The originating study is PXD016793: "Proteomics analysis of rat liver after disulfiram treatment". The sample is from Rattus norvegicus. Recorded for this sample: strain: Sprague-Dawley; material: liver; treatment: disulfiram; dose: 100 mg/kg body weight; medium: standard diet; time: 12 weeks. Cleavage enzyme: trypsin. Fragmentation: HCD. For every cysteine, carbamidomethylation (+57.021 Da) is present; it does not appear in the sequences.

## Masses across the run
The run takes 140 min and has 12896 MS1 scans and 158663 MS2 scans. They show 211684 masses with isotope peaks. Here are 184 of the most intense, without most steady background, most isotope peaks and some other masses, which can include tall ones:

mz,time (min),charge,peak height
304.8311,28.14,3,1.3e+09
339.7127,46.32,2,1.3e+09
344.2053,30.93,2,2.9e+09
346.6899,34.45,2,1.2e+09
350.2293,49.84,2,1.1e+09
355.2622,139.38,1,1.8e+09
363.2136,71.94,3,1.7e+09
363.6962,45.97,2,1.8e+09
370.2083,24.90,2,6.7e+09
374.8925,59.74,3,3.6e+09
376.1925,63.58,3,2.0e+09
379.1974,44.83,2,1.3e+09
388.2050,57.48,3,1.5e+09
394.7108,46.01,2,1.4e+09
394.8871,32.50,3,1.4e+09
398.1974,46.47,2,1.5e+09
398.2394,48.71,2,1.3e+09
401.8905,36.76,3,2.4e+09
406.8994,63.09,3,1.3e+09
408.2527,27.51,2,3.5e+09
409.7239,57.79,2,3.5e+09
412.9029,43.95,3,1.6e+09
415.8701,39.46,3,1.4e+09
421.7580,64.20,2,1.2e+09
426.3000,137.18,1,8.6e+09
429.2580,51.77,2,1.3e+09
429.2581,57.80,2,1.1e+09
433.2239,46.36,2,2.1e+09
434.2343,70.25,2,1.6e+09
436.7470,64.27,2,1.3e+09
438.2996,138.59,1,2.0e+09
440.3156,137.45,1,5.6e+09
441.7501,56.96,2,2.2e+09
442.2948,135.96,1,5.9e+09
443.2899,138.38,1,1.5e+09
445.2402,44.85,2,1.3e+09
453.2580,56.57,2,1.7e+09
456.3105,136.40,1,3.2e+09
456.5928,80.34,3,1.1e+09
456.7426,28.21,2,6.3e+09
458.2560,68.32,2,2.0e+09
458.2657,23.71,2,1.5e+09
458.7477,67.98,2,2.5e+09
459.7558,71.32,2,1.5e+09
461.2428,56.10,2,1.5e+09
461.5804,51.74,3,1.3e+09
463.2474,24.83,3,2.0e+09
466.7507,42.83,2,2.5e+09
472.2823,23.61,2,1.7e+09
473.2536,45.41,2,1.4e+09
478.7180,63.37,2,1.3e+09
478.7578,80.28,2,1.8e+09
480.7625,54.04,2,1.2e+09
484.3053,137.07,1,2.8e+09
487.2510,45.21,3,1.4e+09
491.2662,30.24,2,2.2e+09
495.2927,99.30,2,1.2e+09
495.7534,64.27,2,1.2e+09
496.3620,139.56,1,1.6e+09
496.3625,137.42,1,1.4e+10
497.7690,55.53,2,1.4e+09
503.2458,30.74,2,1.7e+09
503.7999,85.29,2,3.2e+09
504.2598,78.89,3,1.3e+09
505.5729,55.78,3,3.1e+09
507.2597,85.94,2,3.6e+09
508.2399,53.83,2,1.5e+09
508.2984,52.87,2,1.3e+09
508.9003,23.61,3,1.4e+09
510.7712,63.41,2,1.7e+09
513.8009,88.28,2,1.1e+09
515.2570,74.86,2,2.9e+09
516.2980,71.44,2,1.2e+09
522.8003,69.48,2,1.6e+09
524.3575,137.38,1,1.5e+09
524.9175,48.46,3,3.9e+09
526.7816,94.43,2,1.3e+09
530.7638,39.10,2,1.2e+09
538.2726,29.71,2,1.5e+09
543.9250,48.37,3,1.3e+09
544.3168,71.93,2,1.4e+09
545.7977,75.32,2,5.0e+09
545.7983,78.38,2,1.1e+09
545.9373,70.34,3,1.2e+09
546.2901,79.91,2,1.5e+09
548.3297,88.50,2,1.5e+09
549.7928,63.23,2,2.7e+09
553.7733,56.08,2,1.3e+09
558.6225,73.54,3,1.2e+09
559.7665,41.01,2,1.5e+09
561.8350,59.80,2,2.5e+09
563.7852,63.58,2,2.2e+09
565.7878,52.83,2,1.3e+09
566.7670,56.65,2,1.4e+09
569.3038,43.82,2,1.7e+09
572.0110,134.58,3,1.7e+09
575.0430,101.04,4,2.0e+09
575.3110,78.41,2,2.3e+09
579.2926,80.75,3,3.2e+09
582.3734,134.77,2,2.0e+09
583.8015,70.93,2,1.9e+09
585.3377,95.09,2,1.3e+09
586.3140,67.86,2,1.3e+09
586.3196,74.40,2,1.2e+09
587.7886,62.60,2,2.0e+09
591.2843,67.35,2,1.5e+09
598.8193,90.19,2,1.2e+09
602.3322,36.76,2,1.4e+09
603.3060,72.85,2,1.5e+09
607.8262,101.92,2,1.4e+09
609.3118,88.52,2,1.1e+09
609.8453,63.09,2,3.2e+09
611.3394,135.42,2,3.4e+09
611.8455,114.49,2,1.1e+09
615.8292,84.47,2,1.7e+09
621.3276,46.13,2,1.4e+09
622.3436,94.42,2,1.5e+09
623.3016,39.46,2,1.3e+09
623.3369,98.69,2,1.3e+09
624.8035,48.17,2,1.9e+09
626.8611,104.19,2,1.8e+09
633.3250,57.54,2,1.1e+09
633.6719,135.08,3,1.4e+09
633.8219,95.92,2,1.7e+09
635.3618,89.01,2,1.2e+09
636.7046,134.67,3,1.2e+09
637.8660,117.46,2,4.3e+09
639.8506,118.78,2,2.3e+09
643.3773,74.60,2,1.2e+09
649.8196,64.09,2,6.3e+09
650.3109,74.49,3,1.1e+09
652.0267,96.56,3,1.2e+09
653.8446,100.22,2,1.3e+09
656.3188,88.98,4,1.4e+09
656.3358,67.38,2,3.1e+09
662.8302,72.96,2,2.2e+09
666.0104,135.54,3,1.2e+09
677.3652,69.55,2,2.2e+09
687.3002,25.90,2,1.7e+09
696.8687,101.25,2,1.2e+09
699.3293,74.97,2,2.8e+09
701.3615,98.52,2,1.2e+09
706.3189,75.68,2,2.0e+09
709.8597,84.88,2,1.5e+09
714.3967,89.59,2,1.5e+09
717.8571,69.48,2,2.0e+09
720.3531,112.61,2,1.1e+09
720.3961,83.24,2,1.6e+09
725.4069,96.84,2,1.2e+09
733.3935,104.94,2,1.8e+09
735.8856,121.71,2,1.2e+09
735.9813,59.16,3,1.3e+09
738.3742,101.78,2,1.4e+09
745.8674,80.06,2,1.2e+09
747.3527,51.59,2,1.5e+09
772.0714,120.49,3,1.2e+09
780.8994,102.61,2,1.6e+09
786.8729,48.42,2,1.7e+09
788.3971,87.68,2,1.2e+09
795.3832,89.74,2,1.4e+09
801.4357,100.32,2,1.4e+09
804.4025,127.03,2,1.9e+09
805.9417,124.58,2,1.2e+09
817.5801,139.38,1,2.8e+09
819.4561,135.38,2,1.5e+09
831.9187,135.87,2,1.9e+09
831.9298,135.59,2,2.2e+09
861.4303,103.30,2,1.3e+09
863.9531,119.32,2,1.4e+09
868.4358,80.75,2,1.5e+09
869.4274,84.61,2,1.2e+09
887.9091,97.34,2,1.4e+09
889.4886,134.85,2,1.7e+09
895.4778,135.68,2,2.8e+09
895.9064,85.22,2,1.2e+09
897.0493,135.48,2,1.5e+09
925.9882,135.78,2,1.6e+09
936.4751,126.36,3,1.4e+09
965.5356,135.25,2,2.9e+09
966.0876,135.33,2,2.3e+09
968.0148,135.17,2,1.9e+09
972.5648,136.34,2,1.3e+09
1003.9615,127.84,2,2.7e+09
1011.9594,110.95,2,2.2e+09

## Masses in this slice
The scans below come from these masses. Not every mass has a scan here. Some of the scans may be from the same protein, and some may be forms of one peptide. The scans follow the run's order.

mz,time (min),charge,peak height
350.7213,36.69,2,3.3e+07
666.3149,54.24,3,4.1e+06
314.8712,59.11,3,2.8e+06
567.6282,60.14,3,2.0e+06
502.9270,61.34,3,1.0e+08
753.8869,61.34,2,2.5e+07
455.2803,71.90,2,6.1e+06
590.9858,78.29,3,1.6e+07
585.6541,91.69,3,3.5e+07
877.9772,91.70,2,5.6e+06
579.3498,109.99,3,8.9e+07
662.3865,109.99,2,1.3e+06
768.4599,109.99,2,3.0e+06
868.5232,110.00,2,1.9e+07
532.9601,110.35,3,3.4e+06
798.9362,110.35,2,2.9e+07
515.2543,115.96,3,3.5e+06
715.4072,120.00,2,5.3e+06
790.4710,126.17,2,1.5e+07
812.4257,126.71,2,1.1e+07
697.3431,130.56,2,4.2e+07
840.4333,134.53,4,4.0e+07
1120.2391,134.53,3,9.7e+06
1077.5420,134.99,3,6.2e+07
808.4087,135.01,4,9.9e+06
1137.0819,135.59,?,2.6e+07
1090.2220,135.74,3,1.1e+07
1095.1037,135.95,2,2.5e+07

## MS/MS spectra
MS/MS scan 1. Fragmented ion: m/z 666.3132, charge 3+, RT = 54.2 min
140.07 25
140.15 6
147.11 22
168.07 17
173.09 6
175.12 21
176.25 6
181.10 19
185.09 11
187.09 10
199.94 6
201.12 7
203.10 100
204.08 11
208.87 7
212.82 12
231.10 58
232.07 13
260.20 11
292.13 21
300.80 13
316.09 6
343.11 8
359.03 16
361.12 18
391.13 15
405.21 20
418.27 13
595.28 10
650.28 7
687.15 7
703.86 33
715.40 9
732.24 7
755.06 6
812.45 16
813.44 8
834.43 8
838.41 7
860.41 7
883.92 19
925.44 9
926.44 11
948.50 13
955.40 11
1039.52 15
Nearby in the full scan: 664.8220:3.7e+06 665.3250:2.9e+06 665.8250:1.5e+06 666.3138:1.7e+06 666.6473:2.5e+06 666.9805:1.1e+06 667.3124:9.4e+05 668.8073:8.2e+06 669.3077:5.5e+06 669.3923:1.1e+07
Likeliest peptide: TECAEPPRDEPPAEGTLK
Certainty: 90%
Not ruled out: none
What each peak is:
* 147.11 = y1
* 201.12 = y4-NH3++
* 203.10 = a2
* 204.08 = internal-CA-CO
* 231.10 = b2
* 232.07 = internal-CA
* 260.20 = y2
* 343.11 = internal-ECA-H2O
* 361.12 = internal-ECA
* 391.13 = b3
* 418.27 = y4
* 595.28 = internal-PPRDE
* 703.86 = y13++
* 715.40 = y7
* 812.45 = y8
* 883.92 = y16++

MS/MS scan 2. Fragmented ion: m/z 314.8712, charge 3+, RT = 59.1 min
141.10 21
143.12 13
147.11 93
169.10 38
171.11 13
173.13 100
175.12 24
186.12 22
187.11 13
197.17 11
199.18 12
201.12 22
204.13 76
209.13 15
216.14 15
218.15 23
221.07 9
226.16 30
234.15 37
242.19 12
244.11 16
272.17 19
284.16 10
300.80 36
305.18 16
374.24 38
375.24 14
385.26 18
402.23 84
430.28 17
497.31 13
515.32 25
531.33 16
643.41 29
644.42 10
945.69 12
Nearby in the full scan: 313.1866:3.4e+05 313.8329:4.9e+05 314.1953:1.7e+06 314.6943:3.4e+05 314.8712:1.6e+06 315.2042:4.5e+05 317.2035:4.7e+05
Likeliest peptide: VSIKIPASK
Certainty: 99%
Not ruled out: none
What each peak is:
* 147.11 = y1
* 169.10 = b2-H2O
* 187.11 = b2
* 216.14 = y2-H2O
* 234.15 = y2
* 305.18 = y3
* 402.23 = y4
* 497.31 = y5-H2O
* 515.32 = y5
* 643.41 = y6

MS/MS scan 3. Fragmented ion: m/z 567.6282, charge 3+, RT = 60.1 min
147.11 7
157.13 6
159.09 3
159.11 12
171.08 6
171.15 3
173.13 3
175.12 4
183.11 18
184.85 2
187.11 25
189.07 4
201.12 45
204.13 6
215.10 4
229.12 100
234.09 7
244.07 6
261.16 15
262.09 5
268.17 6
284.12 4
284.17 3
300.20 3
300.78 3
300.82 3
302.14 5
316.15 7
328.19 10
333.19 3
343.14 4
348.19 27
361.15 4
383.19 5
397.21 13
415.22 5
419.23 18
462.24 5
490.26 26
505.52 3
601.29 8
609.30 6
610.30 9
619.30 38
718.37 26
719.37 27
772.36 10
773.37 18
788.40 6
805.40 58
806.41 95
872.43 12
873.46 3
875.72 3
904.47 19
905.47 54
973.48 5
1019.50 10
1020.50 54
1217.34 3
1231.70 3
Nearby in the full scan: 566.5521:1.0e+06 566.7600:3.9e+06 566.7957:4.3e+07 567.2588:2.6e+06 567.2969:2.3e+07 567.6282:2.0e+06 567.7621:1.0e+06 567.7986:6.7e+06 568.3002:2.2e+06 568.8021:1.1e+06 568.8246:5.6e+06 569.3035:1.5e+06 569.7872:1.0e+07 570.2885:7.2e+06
Likeliest peptide: not identified
Several fragments fit a peptide of similar m/z: IDVSVEAASGGK (2+), giving y1 147.11, y2 204.13, b2 229.12, y3 261.16, b3 328.19, y4 348.19, b4 415.22, y5 419.23, y6 490.26, y7 619.30, y8 718.37, y9 805.40, y10 904.47, y11 1019.50

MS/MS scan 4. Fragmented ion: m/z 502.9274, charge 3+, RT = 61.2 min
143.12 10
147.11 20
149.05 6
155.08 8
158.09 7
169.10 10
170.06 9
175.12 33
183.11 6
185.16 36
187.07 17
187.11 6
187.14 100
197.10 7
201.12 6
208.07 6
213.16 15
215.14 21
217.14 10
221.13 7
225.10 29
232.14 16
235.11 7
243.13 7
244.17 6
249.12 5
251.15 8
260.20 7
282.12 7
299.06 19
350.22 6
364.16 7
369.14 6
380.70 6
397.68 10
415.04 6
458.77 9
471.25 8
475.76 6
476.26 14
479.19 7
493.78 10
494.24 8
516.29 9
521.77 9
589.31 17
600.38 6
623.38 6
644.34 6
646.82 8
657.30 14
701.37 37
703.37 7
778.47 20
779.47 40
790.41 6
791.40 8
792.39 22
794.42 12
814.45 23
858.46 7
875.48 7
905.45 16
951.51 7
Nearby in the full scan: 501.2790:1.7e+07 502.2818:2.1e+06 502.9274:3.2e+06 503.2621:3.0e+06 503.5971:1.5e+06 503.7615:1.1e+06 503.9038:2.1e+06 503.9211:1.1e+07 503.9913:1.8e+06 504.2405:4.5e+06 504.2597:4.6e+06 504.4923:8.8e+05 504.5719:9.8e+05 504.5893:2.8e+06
Likeliest peptide: TLDPEHLGQGGVQR
Certainty: 99%
Not ruled out: none
What each peak is:
* 158.09 = y1-NH3
* 175.12 = y1
* 187.14 = a2
* 215.14 = b2
* 364.16 = internal-PEH
* 476.26 = y9++
* 479.19 = internal-DPEH
* 516.29 = y5
* 589.31 = y11++
* 646.82 = y12++
* 701.37 = y7
* 703.37 = y13++
* 814.45 = y8
* 951.51 = y9

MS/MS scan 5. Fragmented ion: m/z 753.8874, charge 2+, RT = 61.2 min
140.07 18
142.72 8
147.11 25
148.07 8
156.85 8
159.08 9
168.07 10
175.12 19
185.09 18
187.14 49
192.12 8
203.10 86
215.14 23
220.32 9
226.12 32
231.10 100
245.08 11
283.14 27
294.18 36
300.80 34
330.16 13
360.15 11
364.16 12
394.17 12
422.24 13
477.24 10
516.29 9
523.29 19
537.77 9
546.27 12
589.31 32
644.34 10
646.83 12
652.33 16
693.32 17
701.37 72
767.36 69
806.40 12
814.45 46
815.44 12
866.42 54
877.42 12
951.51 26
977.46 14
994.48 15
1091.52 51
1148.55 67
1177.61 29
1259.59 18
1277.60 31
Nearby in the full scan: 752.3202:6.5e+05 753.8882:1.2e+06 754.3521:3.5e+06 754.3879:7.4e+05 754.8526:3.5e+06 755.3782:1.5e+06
The same neutral mass as scan 4, in a different charge state and at about the same time. Shared peaks include that scan's b2, y1, y5, y7, y8, y9, y11++ and y12++.
Likeliest peptide: TLDPEHLGQGGVQR
Certainty: 99%
Not ruled out: none
What each peak is:
* 175.12 = y1
* 187.14 = a2
* 215.14 = b2
* 330.16 = b3
* 364.16 = internal-PEH
* 516.29 = y5
* 589.31 = y11++
* 644.34 = y6
* 646.83 = y12++
* 693.32 = b6
* 701.37 = y7
* 806.40 = b7
* 814.45 = y8
* 951.51 = y9
* 1177.61 = y11

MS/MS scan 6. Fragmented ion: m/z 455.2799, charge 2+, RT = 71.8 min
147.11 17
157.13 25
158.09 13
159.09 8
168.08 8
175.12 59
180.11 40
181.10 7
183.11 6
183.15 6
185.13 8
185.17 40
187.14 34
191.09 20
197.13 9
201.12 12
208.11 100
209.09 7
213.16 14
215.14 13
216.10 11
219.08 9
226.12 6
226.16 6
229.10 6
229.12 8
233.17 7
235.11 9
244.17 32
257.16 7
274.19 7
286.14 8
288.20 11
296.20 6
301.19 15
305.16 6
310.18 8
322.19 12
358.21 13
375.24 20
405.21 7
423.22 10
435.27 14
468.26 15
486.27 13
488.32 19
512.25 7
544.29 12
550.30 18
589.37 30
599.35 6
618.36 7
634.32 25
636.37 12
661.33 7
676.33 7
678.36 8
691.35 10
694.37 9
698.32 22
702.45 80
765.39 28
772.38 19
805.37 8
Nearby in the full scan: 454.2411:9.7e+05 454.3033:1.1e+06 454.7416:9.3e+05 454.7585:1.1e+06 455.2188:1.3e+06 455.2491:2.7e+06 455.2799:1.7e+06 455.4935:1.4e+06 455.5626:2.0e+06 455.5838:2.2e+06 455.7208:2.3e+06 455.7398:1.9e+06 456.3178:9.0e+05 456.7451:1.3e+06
Likeliest peptide: no confident match

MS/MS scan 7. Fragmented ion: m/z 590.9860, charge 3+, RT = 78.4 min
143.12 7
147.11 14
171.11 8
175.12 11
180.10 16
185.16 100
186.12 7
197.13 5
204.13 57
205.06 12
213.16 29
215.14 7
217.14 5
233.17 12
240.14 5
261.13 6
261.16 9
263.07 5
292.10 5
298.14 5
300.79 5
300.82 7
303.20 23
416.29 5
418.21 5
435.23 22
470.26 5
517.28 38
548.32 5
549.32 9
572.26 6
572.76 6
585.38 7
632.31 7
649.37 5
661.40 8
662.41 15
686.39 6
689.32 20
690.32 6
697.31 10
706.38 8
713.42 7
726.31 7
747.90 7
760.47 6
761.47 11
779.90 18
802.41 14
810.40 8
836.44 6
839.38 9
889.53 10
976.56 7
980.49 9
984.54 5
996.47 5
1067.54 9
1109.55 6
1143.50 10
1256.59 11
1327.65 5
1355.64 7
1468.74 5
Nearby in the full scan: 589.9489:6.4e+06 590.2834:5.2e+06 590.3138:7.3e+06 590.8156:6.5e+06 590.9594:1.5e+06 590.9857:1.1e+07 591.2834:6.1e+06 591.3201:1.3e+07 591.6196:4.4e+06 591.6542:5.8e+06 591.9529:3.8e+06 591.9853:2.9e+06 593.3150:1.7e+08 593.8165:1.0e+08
Likeliest peptide: VLM(ox)DGVRPSSPEALVGK
Certainty: 99%
Not ruled out: none
What each peak is:
* 147.11 = y1
* 185.16 = a2
* 186.12 = y2-H2O
* 204.13 = y2
* 213.16 = b2
* 263.07 = internal-M(ox)D
* 298.14 = internal-PEA
* 303.20 = y3
* 416.29 = y4
* 706.38 = y14++
* 713.42 = y7
* 747.90 = y15-CH4SO++
* 779.90 = y15++
* 836.44 = y16++
* 984.54 = y10
* 1468.74 = b14

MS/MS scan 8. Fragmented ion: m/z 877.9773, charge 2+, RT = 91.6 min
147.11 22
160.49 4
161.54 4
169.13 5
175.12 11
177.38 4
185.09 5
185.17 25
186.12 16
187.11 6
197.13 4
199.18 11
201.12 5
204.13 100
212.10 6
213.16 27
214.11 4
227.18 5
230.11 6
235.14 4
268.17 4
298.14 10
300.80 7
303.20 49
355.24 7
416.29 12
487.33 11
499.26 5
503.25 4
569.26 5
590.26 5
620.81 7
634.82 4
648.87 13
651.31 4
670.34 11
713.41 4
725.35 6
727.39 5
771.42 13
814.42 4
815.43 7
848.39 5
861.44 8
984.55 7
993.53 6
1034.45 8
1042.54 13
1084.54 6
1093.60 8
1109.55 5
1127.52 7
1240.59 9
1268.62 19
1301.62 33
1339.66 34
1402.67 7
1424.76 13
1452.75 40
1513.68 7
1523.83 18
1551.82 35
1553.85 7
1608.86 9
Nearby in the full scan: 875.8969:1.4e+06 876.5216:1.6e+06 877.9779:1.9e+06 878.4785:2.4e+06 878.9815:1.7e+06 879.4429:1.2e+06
Compared with scan 7, this peptide measures about 16.00 Da lighter. Recurring here: that scan's b2, y1, y2, y3, y4, y7 and y10. Moved by the same mass: that scan's b14 to 1452.75.
Likeliest peptide: VLMDGVRPSSPEALVGK
Certainty: 99%
Not ruled out: none
What each peak is:
* 147.11 = y1
* 185.09 = internal-PS
* 185.17 = a2
* 186.12 = y2-H2O
* 187.11 = y2-NH3
* 204.13 = y2
* 213.16 = b2
* 298.14 = internal-PEA
* 303.20 = y3
* 416.29 = y4
* 487.33 = y5
* 569.26 = internal-PSSPEA
* 634.82 = b12++
* 648.87 = y13++
* 670.34 = b13++
* 713.41 = y7
* 771.42 = b7
* 984.55 = y10
* 1042.54 = b10
* 1268.62 = b12
* 1339.66 = b13
* 1424.76 = a14
* 1452.75 = b14
* 1523.83 = a15
* 1551.82 = b15
* 1608.86 = b16

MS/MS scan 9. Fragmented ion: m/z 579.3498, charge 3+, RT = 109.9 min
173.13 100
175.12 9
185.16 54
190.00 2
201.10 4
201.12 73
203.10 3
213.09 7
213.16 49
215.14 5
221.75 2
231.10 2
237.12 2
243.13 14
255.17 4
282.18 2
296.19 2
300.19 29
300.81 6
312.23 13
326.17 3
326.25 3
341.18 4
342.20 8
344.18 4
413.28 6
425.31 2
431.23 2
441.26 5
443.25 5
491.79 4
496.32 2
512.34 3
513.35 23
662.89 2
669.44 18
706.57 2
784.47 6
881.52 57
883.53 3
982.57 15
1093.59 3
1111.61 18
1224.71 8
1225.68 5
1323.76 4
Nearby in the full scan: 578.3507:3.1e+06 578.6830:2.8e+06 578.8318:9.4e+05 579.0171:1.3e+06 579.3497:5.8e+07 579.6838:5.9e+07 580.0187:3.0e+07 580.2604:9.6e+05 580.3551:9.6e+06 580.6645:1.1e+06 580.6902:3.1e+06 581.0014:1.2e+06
Likeliest peptide: TVVIVIETPDGVPIKR
Certainty: 99%
Not ruled out: none
What each peak is:
* 173.13 = a2
* 175.12 = y1
* 185.16 = internal-VI-CO
* 201.12 = b2
* 203.10 = internal-ET-CO
* 213.09 = internal-PD
* 213.16 = internal-VI
* 215.14 = internal-IE-CO
* 231.10 = internal-ET
* 243.13 = internal-IE
* 282.18 = b3-H2O
* 300.19 = b3
* 312.23 = internal-VVI
* 326.17 = internal-IET-H2O
* 326.25 = internal-IVI
* 342.20 = internal-VIE
* 344.18 = internal-IET
* 413.28 = b4
* 425.31 = internal-VIVI
* 441.26 = y8++
* 443.25 = internal-VIET
* 491.79 = y9++
* 496.32 = y4-NH3
* 512.34 = b5
* 513.35 = y4
* 669.44 = y6
* 784.47 = y7
* 881.52 = y8
* 982.57 = y9
* 1093.59 = y10-H2O
* 1111.61 = y10
* 1323.76 = y12

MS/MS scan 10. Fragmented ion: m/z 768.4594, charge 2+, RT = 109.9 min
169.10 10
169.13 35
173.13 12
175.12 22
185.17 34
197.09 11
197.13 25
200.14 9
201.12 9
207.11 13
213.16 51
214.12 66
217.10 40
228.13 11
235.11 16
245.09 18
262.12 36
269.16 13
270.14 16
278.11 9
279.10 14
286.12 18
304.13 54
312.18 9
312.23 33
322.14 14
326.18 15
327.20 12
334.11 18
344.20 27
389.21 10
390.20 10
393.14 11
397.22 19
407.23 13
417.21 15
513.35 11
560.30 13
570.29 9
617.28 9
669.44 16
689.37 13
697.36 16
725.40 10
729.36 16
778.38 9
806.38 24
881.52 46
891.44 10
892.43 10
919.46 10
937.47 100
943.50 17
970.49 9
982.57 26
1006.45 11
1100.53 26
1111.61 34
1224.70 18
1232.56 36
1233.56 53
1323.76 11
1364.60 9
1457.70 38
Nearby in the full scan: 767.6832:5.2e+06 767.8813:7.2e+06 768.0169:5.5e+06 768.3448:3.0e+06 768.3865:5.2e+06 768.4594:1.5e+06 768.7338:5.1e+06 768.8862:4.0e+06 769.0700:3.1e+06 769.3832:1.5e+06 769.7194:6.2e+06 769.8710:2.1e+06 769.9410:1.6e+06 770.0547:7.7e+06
Against scan 9, the neutral mass is about 200.12 Da lighter. The two peak together, so the shorter may have broken off the longer in the ion source. The peaks in common include that scan's y1, y4, y6, y8, y9, y10 and y12. Moved by the same mass: scan 9's b4 to 213.16 (b2 here).
Likeliest peptide: VIVIETPDGVPIKR
Certainty: 99%
Not ruled out: none
What each peak is:
* 175.12 = y1
* 185.17 = a2
* 213.16 = b2
* 312.23 = b3
* 513.35 = y4
* 669.44 = y6
* 881.52 = y8
* 982.57 = y9
* 1111.61 = y10
* 1224.70 = y11
* 1323.76 = y12

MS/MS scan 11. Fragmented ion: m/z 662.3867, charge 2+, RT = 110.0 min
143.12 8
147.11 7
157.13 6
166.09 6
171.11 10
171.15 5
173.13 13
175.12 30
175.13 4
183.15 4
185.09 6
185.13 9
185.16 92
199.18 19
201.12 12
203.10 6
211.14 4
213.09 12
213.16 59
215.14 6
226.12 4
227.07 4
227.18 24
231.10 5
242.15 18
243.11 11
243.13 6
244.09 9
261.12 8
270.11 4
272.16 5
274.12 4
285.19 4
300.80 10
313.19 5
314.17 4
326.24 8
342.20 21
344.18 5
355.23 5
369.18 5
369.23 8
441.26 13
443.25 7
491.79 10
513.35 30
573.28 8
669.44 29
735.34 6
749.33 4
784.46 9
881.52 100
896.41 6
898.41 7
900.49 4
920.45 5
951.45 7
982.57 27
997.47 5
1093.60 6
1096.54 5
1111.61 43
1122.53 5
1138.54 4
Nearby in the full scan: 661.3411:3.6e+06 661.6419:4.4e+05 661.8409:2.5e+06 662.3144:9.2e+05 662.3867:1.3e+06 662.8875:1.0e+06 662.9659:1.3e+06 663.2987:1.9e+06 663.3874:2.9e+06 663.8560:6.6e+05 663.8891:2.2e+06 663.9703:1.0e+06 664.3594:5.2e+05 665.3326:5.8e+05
Against scan 10, this peptide measures about 212.15 Da lighter. The two peak together, so the shorter may have broken off the longer in the ion source. The peaks in common include that scan's b2, y1, y4, y6, y8, y9 and y10.
Likeliest peptide: VIETPDGVPIKR
Certainty: 99%
Not ruled out: none
What each peak is:
* 175.12 = y1
* 183.15 = internal-PI-CO
* 185.09 = internal-PD-CO
* 185.16 = a2
* 203.10 = internal-ET-CO
* 211.14 = internal-PI
* 213.09 = internal-PD
* 213.16 = b2
* 215.14 = internal-IE-CO
* 231.10 = internal-ET
* 243.13 = internal-IE
* 270.11 = internal-PDG
* 342.20 = b3
* 344.18 = internal-IET
* 369.18 = internal-PDGV
* 441.26 = y8++
* 443.25 = b4
* 491.79 = y9++
* 513.35 = y4
* 669.44 = y6
* 784.46 = y7
* 881.52 = y8
* 982.57 = y9
* 1093.60 = y10-H2O
* 1111.61 = y10

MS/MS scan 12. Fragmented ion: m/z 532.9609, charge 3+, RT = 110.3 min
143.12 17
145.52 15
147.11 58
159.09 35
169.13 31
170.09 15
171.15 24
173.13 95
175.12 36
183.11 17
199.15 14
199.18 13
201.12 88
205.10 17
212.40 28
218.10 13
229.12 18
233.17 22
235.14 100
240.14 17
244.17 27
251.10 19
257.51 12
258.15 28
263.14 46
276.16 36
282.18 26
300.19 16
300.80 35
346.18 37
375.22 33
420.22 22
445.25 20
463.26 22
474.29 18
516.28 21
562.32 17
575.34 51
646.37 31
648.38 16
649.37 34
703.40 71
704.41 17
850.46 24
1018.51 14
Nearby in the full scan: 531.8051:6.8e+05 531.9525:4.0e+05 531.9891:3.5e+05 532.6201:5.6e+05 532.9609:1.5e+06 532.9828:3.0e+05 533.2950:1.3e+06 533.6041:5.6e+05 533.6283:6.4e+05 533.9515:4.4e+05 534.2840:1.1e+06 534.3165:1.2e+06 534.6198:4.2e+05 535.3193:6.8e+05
Likeliest peptide: YVTVVANFGATVVEK
Certainty: 99%
Not ruled out: none
What each peak is:
* 147.11 = y1
* 171.15 = internal-VV-CO
* 173.13 = internal-VT-CO
* 183.11 = internal-VT-H2O
* 199.15 = internal-VV
* 201.12 = internal-VT
* 205.10 = internal-FG
* 229.12 = internal-VE
* 235.14 = a2
* 258.15 = y2-H2O
* 263.14 = b2
* 276.16 = y2
* 282.18 = internal-VTV-H2O
* 300.19 = internal-VTV
* 346.18 = b3-H2O
* 375.22 = y3
* 445.25 = b4-H2O
* 463.26 = b4
* 474.29 = y4
* 562.32 = b5
* 575.34 = y5
* 646.37 = y6
* 703.40 = y7
* 850.46 = y8
* 1018.51 = y10-NH3

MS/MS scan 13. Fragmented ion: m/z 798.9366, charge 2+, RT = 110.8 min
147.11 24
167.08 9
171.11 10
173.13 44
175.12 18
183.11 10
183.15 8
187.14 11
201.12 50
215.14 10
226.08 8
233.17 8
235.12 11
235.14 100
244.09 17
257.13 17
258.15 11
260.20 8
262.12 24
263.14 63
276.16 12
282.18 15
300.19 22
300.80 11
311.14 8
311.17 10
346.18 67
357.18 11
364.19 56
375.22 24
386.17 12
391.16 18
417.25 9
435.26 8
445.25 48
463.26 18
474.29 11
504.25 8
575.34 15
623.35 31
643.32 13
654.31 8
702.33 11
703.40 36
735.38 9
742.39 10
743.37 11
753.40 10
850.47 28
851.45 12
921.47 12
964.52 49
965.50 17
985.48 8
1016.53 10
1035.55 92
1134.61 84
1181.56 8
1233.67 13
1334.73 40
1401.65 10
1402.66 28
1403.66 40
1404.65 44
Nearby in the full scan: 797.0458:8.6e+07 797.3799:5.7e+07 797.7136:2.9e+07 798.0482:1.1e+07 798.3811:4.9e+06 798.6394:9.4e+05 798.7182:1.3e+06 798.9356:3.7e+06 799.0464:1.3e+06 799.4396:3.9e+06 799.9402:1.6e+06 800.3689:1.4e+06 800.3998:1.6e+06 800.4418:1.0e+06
The same neutral mass as scan 12, at another charge. Shared peaks include scan 12's b4, y1, y2, y3, y4, y5, y7 and y8.
Likeliest peptide: YVTVVANFGATVVEK
Certainty: 99%
Not ruled out: none
What each peak is:
* 147.11 = y1
* 171.11 = internal-VA
* 173.13 = internal-VT-CO
* 183.11 = internal-VT-H2O
* 201.12 = internal-VT
* 235.14 = a2
* 258.15 = y2-H2O
* 262.12 = internal-NF
* 263.14 = b2
* 276.16 = y2
* 282.18 = internal-VTV-H2O
* 300.19 = internal-VTV
* 346.18 = b3-H2O
* 364.19 = b3
* 375.22 = y3
* 435.26 = a4
* 445.25 = b4-H2O
* 463.26 = b4
* 474.29 = y4
* 575.34 = y5
* 703.40 = y7
* 850.47 = y8
* 964.52 = y9
* 1035.55 = y10
* 1134.61 = y11
* 1233.67 = y12
* 1334.73 = y13

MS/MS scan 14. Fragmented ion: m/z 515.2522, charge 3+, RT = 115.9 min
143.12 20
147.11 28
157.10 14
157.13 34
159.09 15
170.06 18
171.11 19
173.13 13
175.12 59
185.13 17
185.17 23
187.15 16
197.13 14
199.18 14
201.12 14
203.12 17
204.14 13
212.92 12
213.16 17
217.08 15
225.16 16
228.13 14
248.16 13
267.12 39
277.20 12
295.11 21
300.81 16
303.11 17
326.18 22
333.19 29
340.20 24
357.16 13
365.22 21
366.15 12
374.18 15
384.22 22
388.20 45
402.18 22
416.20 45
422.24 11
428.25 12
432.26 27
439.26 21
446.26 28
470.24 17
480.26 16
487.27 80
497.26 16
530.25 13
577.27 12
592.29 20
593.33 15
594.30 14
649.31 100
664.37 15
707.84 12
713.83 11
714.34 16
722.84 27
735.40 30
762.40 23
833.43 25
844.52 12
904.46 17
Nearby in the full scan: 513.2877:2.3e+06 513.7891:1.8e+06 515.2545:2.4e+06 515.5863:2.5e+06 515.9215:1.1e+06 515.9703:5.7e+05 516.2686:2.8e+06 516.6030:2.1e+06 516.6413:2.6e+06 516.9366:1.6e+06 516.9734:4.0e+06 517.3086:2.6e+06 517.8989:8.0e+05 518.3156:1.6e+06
Likeliest peptide: no reliable match

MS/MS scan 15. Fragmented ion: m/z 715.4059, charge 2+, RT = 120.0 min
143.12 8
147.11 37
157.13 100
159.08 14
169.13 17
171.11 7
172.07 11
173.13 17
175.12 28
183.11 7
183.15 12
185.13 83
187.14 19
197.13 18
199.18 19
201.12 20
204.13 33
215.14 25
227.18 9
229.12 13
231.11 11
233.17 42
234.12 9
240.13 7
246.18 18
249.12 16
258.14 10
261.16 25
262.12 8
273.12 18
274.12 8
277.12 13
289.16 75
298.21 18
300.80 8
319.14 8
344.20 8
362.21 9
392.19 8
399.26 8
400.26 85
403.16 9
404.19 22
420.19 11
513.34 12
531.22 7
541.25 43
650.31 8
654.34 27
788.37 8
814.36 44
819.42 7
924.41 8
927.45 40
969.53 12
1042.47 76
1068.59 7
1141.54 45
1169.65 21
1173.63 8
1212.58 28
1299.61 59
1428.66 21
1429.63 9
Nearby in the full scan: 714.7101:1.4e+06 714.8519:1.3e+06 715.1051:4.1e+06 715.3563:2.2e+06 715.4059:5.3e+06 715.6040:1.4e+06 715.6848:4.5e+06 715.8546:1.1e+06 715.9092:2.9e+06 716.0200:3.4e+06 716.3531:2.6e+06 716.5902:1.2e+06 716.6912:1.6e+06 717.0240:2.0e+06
Likeliest peptide: IFTVDNNLLPVGK
Certainty: 99%
Not ruled out: none
What each peak is:
* 147.11 = y1
* 204.13 = y2
* 233.17 = a2
* 261.16 = b2
* 344.20 = b3-H2O
* 362.21 = b3
* 400.26 = y4
* 513.34 = y5
* 969.53 = y9
* 1169.65 = y11
Looks chimeric with: ALLTGNFESAVDLCLHDNR (3+), giving y1 175.12, b2 185.13, y2 289.16, b3 298.21, b4 399.26, y3 404.19, y4 541.25, y6 814.36, y7 927.45, y8 1042.47, y9 1141.54, y10 1212.58, y11 1299.61, y12 1428.66

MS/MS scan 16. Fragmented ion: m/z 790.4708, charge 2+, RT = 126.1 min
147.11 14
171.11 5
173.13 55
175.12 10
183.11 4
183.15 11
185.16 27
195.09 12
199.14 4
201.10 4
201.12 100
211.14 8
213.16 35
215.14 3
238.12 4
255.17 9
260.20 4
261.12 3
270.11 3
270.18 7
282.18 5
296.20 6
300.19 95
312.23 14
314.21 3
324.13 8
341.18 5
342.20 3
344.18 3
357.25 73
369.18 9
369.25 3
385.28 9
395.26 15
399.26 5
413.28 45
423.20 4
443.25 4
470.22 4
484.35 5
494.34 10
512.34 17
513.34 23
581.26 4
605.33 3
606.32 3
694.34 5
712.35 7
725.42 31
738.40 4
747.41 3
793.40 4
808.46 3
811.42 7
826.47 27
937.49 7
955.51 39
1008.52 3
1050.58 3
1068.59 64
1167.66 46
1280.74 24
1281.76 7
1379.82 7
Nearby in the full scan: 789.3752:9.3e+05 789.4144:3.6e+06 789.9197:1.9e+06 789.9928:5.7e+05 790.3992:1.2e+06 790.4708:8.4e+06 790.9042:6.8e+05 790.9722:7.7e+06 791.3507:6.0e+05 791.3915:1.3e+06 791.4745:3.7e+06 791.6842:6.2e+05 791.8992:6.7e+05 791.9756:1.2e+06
Relative to scan 9, the neutral mass is about 156.10 Da lighter. Recurring here: that scan's b2, b3, b4 and b5. Moved by the same mass: scan 9's y4 to 357.25 (y3 here), y6 to 513.34 (y5 here), y8 to 725.42 (y7 here), y9 to 826.47 (y8 here), y10 to 955.51 (y9 here).
Likeliest peptide: TVVIVIETPDGVPIK
Certainty: 99%
Not ruled out: none
What each peak is:
* 147.11 = y1
* 173.13 = a2
* 183.11 = b2-H2O
* 183.15 = internal-PI-CO
* 185.16 = internal-VI-CO
* 199.14 = internal-VV
* 201.12 = b2
* 211.14 = internal-PI
* 213.16 = internal-VI
* 260.20 = y2
* 270.11 = internal-PDG
* 282.18 = b3-H2O
* 300.19 = b3
* 312.23 = internal-VVI
* 342.20 = internal-VIE
* 344.18 = internal-IET
* 357.25 = y3
* 369.18 = internal-PDGV
* 385.28 = a4
* 395.26 = b4-H2O
* 413.28 = b4
* 443.25 = internal-VIET
* 484.35 = a5
* 494.34 = b5-H2O
* 512.34 = b5
* 513.34 = y5
* 725.42 = y7
* 808.46 = y8-H2O
* 826.47 = y8
* 937.49 = y9-H2O
* 955.51 = y9
* 1050.58 = y10-H2O
* 1068.59 = y10
* 1167.66 = y11
* 1280.74 = y12
* 1379.82 = y13

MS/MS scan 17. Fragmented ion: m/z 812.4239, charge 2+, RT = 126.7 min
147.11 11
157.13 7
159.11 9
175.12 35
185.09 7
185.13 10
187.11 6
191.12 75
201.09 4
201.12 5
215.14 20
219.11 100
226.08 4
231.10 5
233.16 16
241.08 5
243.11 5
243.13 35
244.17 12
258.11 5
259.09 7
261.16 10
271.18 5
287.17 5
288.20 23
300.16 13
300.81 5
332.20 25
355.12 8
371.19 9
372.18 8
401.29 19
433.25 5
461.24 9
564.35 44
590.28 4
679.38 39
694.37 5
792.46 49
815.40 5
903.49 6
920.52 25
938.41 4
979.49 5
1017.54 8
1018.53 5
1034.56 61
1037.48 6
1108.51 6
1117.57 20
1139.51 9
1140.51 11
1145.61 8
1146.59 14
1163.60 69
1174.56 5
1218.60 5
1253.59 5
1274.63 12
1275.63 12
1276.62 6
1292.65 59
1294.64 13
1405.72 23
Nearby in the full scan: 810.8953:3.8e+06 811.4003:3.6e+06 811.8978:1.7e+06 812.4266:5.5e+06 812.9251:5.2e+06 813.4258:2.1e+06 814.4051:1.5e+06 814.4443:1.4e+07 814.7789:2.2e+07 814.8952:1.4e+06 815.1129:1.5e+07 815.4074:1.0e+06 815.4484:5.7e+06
Likeliest peptide: AFLEENQLDYIIR
Certainty: 99%
Not ruled out: none
What each peak is:
* 175.12 = y1
* 191.12 = a2
* 215.14 = internal-LE-CO
* 219.11 = b2
* 231.10 = internal-EE-CO
* 233.16 = internal-FL-CO
* 241.08 = internal-EE-H2O
* 243.11 = internal-NQ
* 243.13 = internal-LE
* 259.09 = internal-EE
* 261.16 = internal-FL
* 271.18 = y2-NH3
* 288.20 = y2
* 332.20 = b3
* 401.29 = y3
* 433.25 = a4
* 461.24 = b4
* 564.35 = y4
* 590.28 = b5
* 679.38 = y5
* 694.37 = y11-H2O++
* 792.46 = y6
* 903.49 = y7-NH3
* 920.52 = y7
* 1017.54 = y8-NH3
* 1034.56 = y8
* 1146.59 = y9-NH3
* 1163.60 = y9
* 1274.63 = y10-H2O
* 1275.63 = y10-NH3
* 1292.65 = y10
* 1405.72 = y11

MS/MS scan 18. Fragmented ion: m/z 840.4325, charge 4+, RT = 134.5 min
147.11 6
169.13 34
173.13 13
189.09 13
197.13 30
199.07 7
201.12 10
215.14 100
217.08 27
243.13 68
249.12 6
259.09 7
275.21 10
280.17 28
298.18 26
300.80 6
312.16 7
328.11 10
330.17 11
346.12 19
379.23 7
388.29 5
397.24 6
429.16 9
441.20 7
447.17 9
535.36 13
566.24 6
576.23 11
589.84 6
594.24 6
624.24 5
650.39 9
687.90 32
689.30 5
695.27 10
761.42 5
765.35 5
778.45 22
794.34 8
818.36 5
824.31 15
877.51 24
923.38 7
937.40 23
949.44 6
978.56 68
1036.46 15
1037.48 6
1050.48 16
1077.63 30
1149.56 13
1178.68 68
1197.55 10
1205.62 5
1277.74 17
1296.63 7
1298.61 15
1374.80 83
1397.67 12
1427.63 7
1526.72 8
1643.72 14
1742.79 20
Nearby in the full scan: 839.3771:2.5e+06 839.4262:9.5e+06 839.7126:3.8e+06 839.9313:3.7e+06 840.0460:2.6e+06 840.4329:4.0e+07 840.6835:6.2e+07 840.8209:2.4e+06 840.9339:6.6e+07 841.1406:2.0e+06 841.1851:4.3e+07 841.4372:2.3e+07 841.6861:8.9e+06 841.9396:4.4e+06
Likeliest peptide: LESEETFILEAHDAQGDVPVTVTVQDFLKK
Certainty: 99%
Not ruled out: none
What each peak is:
* 147.11 = y1
* 169.13 = internal-VP-CO
* 173.13 = internal-VT-CO
* 189.09 = internal-ES-CO
* 197.13 = internal-VP
* 199.07 = internal-ES-H2O
* 201.12 = internal-VT
* 215.14 = a2
* 217.08 = internal-ES
* 243.13 = b2
* 249.12 = internal-TF
* 259.09 = internal-EE
* 275.21 = y2
* 280.17 = internal-PVT-H2O
* 298.18 = internal-PVT
* 312.16 = b3-H2O
* 328.11 = internal-ESE-H2O
* 330.17 = b3
* 346.12 = internal-ESE
* 388.29 = y3
* 397.24 = internal-VPVT
* 441.20 = b4-H2O
* 447.17 = internal-SEET
* 535.36 = y4
* 589.84 = y10++
* 650.39 = y5
* 687.90 = y12++
* 689.30 = b6
* 761.42 = y6-NH3
* 778.45 = y6
* 818.36 = b7-H2O
* 877.51 = y7
* 949.44 = b8
* 978.56 = y8
* 1077.63 = y9
* 1178.68 = y10
* 1277.74 = y11
* 1374.80 = y12

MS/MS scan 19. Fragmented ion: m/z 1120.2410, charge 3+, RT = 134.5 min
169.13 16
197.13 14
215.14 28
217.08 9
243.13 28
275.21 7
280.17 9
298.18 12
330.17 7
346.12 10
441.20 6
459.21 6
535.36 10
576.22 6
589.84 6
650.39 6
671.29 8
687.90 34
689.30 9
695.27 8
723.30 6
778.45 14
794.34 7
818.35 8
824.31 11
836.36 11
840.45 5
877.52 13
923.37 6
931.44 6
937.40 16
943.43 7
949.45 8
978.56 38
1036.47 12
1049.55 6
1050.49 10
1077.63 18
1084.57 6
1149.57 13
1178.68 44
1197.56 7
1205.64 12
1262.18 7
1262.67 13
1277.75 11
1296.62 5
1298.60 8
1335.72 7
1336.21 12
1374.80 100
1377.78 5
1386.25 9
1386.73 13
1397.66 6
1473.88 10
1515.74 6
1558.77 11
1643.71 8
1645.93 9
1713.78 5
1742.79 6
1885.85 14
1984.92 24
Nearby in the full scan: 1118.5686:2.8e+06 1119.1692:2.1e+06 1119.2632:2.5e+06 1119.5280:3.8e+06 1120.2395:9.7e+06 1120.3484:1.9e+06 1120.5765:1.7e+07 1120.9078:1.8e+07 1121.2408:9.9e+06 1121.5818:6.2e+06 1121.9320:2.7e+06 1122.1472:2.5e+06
Same neutral mass as scan 18, in a different charge state and at about the same time. Recurring here: scan 18's y7, y8, y9, y10, y10++, y11, y12 and y12++.
Likeliest peptide: LESEETFILEAHDAQGDVPVTVTVQDFLKK
Certainty: 99%
Not ruled out: none
What each peak is:
* 169.13 = internal-VP-CO
* 197.13 = internal-VP
* 215.14 = a2
* 217.08 = internal-ES
* 243.13 = b2
* 275.21 = y2
* 280.17 = internal-PVT-H2O
* 298.18 = internal-PVT
* 330.17 = b3
* 346.12 = internal-ESE
* 441.20 = b4-H2O
* 459.21 = b4
* 535.36 = y4
* 589.84 = y10++
* 650.39 = y5
* 671.29 = b6-H2O
* 687.90 = y12++
* 689.30 = b6
* 778.45 = y6
* 818.35 = b7-H2O
* 836.36 = b7
* 877.52 = y7
* 931.44 = b8-H2O
* 943.43 = b17++
* 949.45 = b8
* 978.56 = y8
* 1077.63 = y9
* 1084.57 = y20++
* 1178.68 = y10
* 1205.64 = y22++
* 1262.18 = y23++
* 1262.67 = y23++ isotope
* 1277.75 = y11
* 1335.72 = y24++
* 1336.21 = y24++ isotope
* 1374.80 = y12
* 1473.88 = y13
* 1645.93 = y15
* 1713.78 = b15
* 1885.85 = b17
* 1984.92 = b18

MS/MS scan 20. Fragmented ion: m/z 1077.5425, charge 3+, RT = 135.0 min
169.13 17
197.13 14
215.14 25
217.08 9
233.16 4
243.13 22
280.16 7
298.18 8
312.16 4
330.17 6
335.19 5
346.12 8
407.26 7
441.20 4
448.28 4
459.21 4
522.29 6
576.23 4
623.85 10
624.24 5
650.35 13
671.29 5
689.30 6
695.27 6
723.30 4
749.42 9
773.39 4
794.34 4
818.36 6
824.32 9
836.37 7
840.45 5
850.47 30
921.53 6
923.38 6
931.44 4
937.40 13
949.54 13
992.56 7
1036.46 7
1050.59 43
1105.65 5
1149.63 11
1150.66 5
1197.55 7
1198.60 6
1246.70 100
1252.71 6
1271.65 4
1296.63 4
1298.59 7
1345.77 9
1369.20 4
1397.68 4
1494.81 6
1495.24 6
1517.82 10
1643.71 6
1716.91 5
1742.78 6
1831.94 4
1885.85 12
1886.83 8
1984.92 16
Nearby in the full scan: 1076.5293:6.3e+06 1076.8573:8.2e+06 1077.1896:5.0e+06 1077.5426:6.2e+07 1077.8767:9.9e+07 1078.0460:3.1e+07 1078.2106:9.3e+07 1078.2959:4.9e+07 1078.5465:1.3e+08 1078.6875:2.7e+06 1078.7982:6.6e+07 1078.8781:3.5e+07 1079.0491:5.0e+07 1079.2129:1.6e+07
Compared with scan 18, this peptide measures about 128.10 Da lighter. The peaks in common include that scan's b2, b3 and b6. Shifted by that mass: that scan's y4 to 407.26 (y3 here), y5 to 522.29 (y4 here), y6 to 650.35 (y5 here), y7 to 749.42 (y6 here), y8 to 850.47 (y7 here).
Likeliest peptide: LESEETFILEAHDAQGDVPVTVTVQDFLK
Certainty: 99%
Not ruled out: none
What each peak is:
* 169.13 = internal-VP-CO
* 197.13 = internal-VP
* 215.14 = a2
* 217.08 = internal-ES
* 243.13 = b2
* 280.16 = internal-PVT-H2O
* 298.18 = internal-PVT
* 312.16 = b3-H2O
* 330.17 = b3
* 346.12 = internal-ESE
* 407.26 = y3
* 441.20 = b4-H2O
* 459.21 = b4
* 522.29 = y4
* 623.85 = y11++
* 650.35 = y5
* 671.29 = b6-H2O
* 689.30 = b6
* 749.42 = y6
* 818.36 = b7-H2O
* 836.37 = b7
* 850.47 = y7
* 931.44 = b8-H2O
* 949.54 = y8
* 1050.59 = y9
* 1149.63 = y10
* 1246.70 = y11
* 1271.65 = y23++
* 1345.77 = y12
* 1517.82 = y14
* 1716.91 = y16
* 1831.94 = y17
* 1885.85 = b17
* 1984.92 = b18

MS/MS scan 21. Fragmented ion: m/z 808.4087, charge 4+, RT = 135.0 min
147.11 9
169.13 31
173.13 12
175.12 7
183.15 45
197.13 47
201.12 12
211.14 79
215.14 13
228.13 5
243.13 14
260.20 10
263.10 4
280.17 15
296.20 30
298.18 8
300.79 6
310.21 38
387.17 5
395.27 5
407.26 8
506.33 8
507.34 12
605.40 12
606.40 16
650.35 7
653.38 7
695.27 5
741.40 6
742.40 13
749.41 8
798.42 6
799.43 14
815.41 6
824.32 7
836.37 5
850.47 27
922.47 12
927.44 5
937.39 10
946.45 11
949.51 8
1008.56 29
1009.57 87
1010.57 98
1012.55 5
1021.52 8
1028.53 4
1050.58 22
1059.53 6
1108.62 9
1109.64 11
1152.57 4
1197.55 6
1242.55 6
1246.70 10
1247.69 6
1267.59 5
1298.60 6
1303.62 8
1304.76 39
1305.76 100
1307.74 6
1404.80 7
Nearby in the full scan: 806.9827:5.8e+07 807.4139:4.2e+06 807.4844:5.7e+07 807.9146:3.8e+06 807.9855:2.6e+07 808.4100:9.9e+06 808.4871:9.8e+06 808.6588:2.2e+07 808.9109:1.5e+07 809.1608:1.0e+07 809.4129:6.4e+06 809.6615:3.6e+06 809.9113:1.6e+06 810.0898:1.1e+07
Same neutral mass as scan 20, in a different charge state and at about the same time. Shared peaks include scan 20's b2, b7, y3, y5, y6, y7, y9 and y11.
Likeliest peptide: LESEETFILEAHDAQGDVPVTVTVQDFLK
Certainty: 90%
Not ruled out: none
What each peak is:
* 147.11 = y1
* 215.14 = a2
* 243.13 = b2
* 260.20 = y2
* 407.26 = y3
* 650.35 = y5
* 749.41 = y6
* 836.37 = b7
* 850.47 = y7
* 1050.58 = y9
* 1246.70 = y11

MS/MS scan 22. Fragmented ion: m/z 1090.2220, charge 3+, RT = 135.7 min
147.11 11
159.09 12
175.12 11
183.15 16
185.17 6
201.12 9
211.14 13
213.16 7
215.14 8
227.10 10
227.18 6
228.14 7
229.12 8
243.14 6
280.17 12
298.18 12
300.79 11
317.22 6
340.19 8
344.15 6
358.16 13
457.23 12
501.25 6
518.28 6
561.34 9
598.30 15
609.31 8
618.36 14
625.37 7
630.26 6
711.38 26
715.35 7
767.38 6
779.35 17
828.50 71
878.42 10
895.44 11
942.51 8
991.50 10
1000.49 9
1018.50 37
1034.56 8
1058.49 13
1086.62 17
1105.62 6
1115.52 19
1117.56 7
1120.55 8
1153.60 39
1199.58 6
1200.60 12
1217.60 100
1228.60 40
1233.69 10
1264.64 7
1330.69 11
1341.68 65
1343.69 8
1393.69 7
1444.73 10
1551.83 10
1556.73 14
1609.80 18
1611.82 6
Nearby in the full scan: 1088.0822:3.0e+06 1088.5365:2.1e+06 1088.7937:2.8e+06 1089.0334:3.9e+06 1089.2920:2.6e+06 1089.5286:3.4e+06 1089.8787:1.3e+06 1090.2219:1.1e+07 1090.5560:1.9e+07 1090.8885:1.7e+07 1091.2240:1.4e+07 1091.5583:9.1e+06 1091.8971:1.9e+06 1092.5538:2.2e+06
Likeliest peptide: DILSSHNQYGILPLSWNIPELVNM(ox)GQWK
Certainty: 99%
Not ruled out: none
What each peak is:
* 147.11 = y1
* 159.09 = immonium W
* 183.15 = internal-LP-CO
* 185.17 = internal-LV-CO
* 201.12 = a2
* 211.14 = internal-LP
* 213.16 = internal-LV
* 215.14 = internal-EL-CO
* 227.10 = internal-PE
* 227.18 = internal-IL
* 228.14 = internal-NI
* 229.12 = b2
* 243.14 = internal-EL
* 280.17 = internal-PLS-H2O
* 298.18 = internal-PLS
* 340.19 = internal-IPE
* 501.25 = y4-NH3
* 518.28 = y4
* 598.30 = internal-PLSWN
* 609.31 = y10++
* 711.38 = internal-PLSWNI
* 715.35 = y6-CH4SO
* 767.38 = b7
* 779.35 = y6
* 878.42 = y7
* 895.44 = b8
* 991.50 = y8
* 1058.49 = b9
* 1115.52 = b10
* 1120.55 = y9
* 1153.60 = y10-CH4SO
* 1199.58 = y10-H2O
* 1200.60 = a11
* 1217.60 = y10
* 1228.60 = b11
* 1330.69 = y11
* 1341.68 = b12
* 1444.73 = y12
* 1551.83 = b14

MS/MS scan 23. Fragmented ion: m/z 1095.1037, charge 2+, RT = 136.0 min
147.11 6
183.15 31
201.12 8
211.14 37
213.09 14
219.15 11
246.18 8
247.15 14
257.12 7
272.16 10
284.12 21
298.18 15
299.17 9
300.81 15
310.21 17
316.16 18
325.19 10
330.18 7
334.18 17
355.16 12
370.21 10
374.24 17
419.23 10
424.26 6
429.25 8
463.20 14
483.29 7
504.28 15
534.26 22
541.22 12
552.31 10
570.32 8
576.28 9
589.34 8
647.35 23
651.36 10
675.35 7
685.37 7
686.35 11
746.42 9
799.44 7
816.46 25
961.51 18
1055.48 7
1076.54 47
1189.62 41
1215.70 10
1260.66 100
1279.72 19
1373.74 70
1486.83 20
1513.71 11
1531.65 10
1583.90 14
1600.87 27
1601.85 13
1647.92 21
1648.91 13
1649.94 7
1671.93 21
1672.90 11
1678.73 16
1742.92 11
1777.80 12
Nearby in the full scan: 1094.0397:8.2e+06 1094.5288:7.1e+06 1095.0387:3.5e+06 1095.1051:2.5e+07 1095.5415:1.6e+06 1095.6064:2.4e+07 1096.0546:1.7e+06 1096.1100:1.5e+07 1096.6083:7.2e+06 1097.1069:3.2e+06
Likeliest peptide: VFSLAANLIAIDSQVLCGAVK
Certainty: 99%
Not ruled out: none
What each peak is:
* 147.11 = y1
* 201.12 = internal-SL
* 219.15 = a2
* 246.18 = y2
* 247.15 = b2
* 257.12 = internal-AAN
* 272.16 = internal-SLA
* 299.17 = internal-ANL
* 316.16 = b3-H2O
* 334.18 = b3
* 370.21 = internal-LAAN
* 374.24 = y4
* 419.23 = internal-FSLA
* 429.25 = b4-H2O
* 534.26 = y5
* 589.34 = b6
* 647.35 = y6
* 685.37 = b7-H2O
* 686.35 = b7-NH3
* 746.42 = y7
* 799.44 = b8-NH3
* 816.46 = b8
* 961.51 = y9
* 1076.54 = y10
* 1189.62 = y11
* 1260.66 = y12
* 1373.74 = y13
* 1486.83 = y14
* 1600.87 = y15
* 1671.93 = y16
* 1742.92 = y17

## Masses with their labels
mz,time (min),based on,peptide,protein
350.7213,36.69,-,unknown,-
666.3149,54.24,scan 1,TECAEPPRDEPPAEGTLK,Ppp5c
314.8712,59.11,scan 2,VSIKIPASK,a variant or close relative of C3
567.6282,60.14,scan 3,unknown,-
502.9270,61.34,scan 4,TLDPEHLGQGGVQR,a variant or close relative of C3
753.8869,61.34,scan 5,TLDPEHLGQGGVQR,a variant or close relative of C3
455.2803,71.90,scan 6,unknown,-
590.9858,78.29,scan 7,VLM(ox)DGVRPSSPEALVGK,C3
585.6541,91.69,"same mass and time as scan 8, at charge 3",VLMDGVRPSSPEALVGK,C3
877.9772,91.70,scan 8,VLMDGVRPSSPEALVGK,C3
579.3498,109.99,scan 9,TVVIVIETPDGVPIKR,C3
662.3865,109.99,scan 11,VIETPDGVPIKR,C3
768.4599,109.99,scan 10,VIVIETPDGVPIKR,C3
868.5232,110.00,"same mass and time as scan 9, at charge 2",TVVIVIETPDGVPIKR,C3
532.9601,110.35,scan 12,YVTVVANFGATVVEK,C3
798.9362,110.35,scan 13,YVTVVANFGATVVEK,C3
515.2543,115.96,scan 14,unknown,-
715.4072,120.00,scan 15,IFTVDNNLLPVGK,C3
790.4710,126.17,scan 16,TVVIVIETPDGVPIK,C3
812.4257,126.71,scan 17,AFLEENQLDYIIR,Ppp5c
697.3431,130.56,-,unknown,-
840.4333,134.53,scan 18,LESEETFILEAHDAQGDVPVTVTVQDFLKK,C3
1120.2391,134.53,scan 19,LESEETFILEAHDAQGDVPVTVTVQDFLKK,C3
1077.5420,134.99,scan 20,LESEETFILEAHDAQGDVPVTVTVQDFLK,C3
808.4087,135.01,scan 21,LESEETFILEAHDAQGDVPVTVTVQDFLK,C3
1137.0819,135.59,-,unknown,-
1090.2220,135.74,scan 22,DILSSHNQYGILPLSWNIPELVNM(ox)GQWK,C3
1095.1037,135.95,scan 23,VFSLAANLIAIDSQVLCGAVK,a variant or close relative of C3

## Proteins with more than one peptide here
- Scans 1 and 17: 2 peptides of Serine/threonine-protein phosphatase 5 (Ppp5c, P53042). These scans cover residues 9-26 and 413-425 of its 499 residues.
- Scans 2, 4, 5, 7, 8, 9, 10, 11, 12, 13, 15, 16, 18, 19, 20, 21, 22 and 23: 13 peptides of Complement C3 (C3, P01026) or of its close relatives.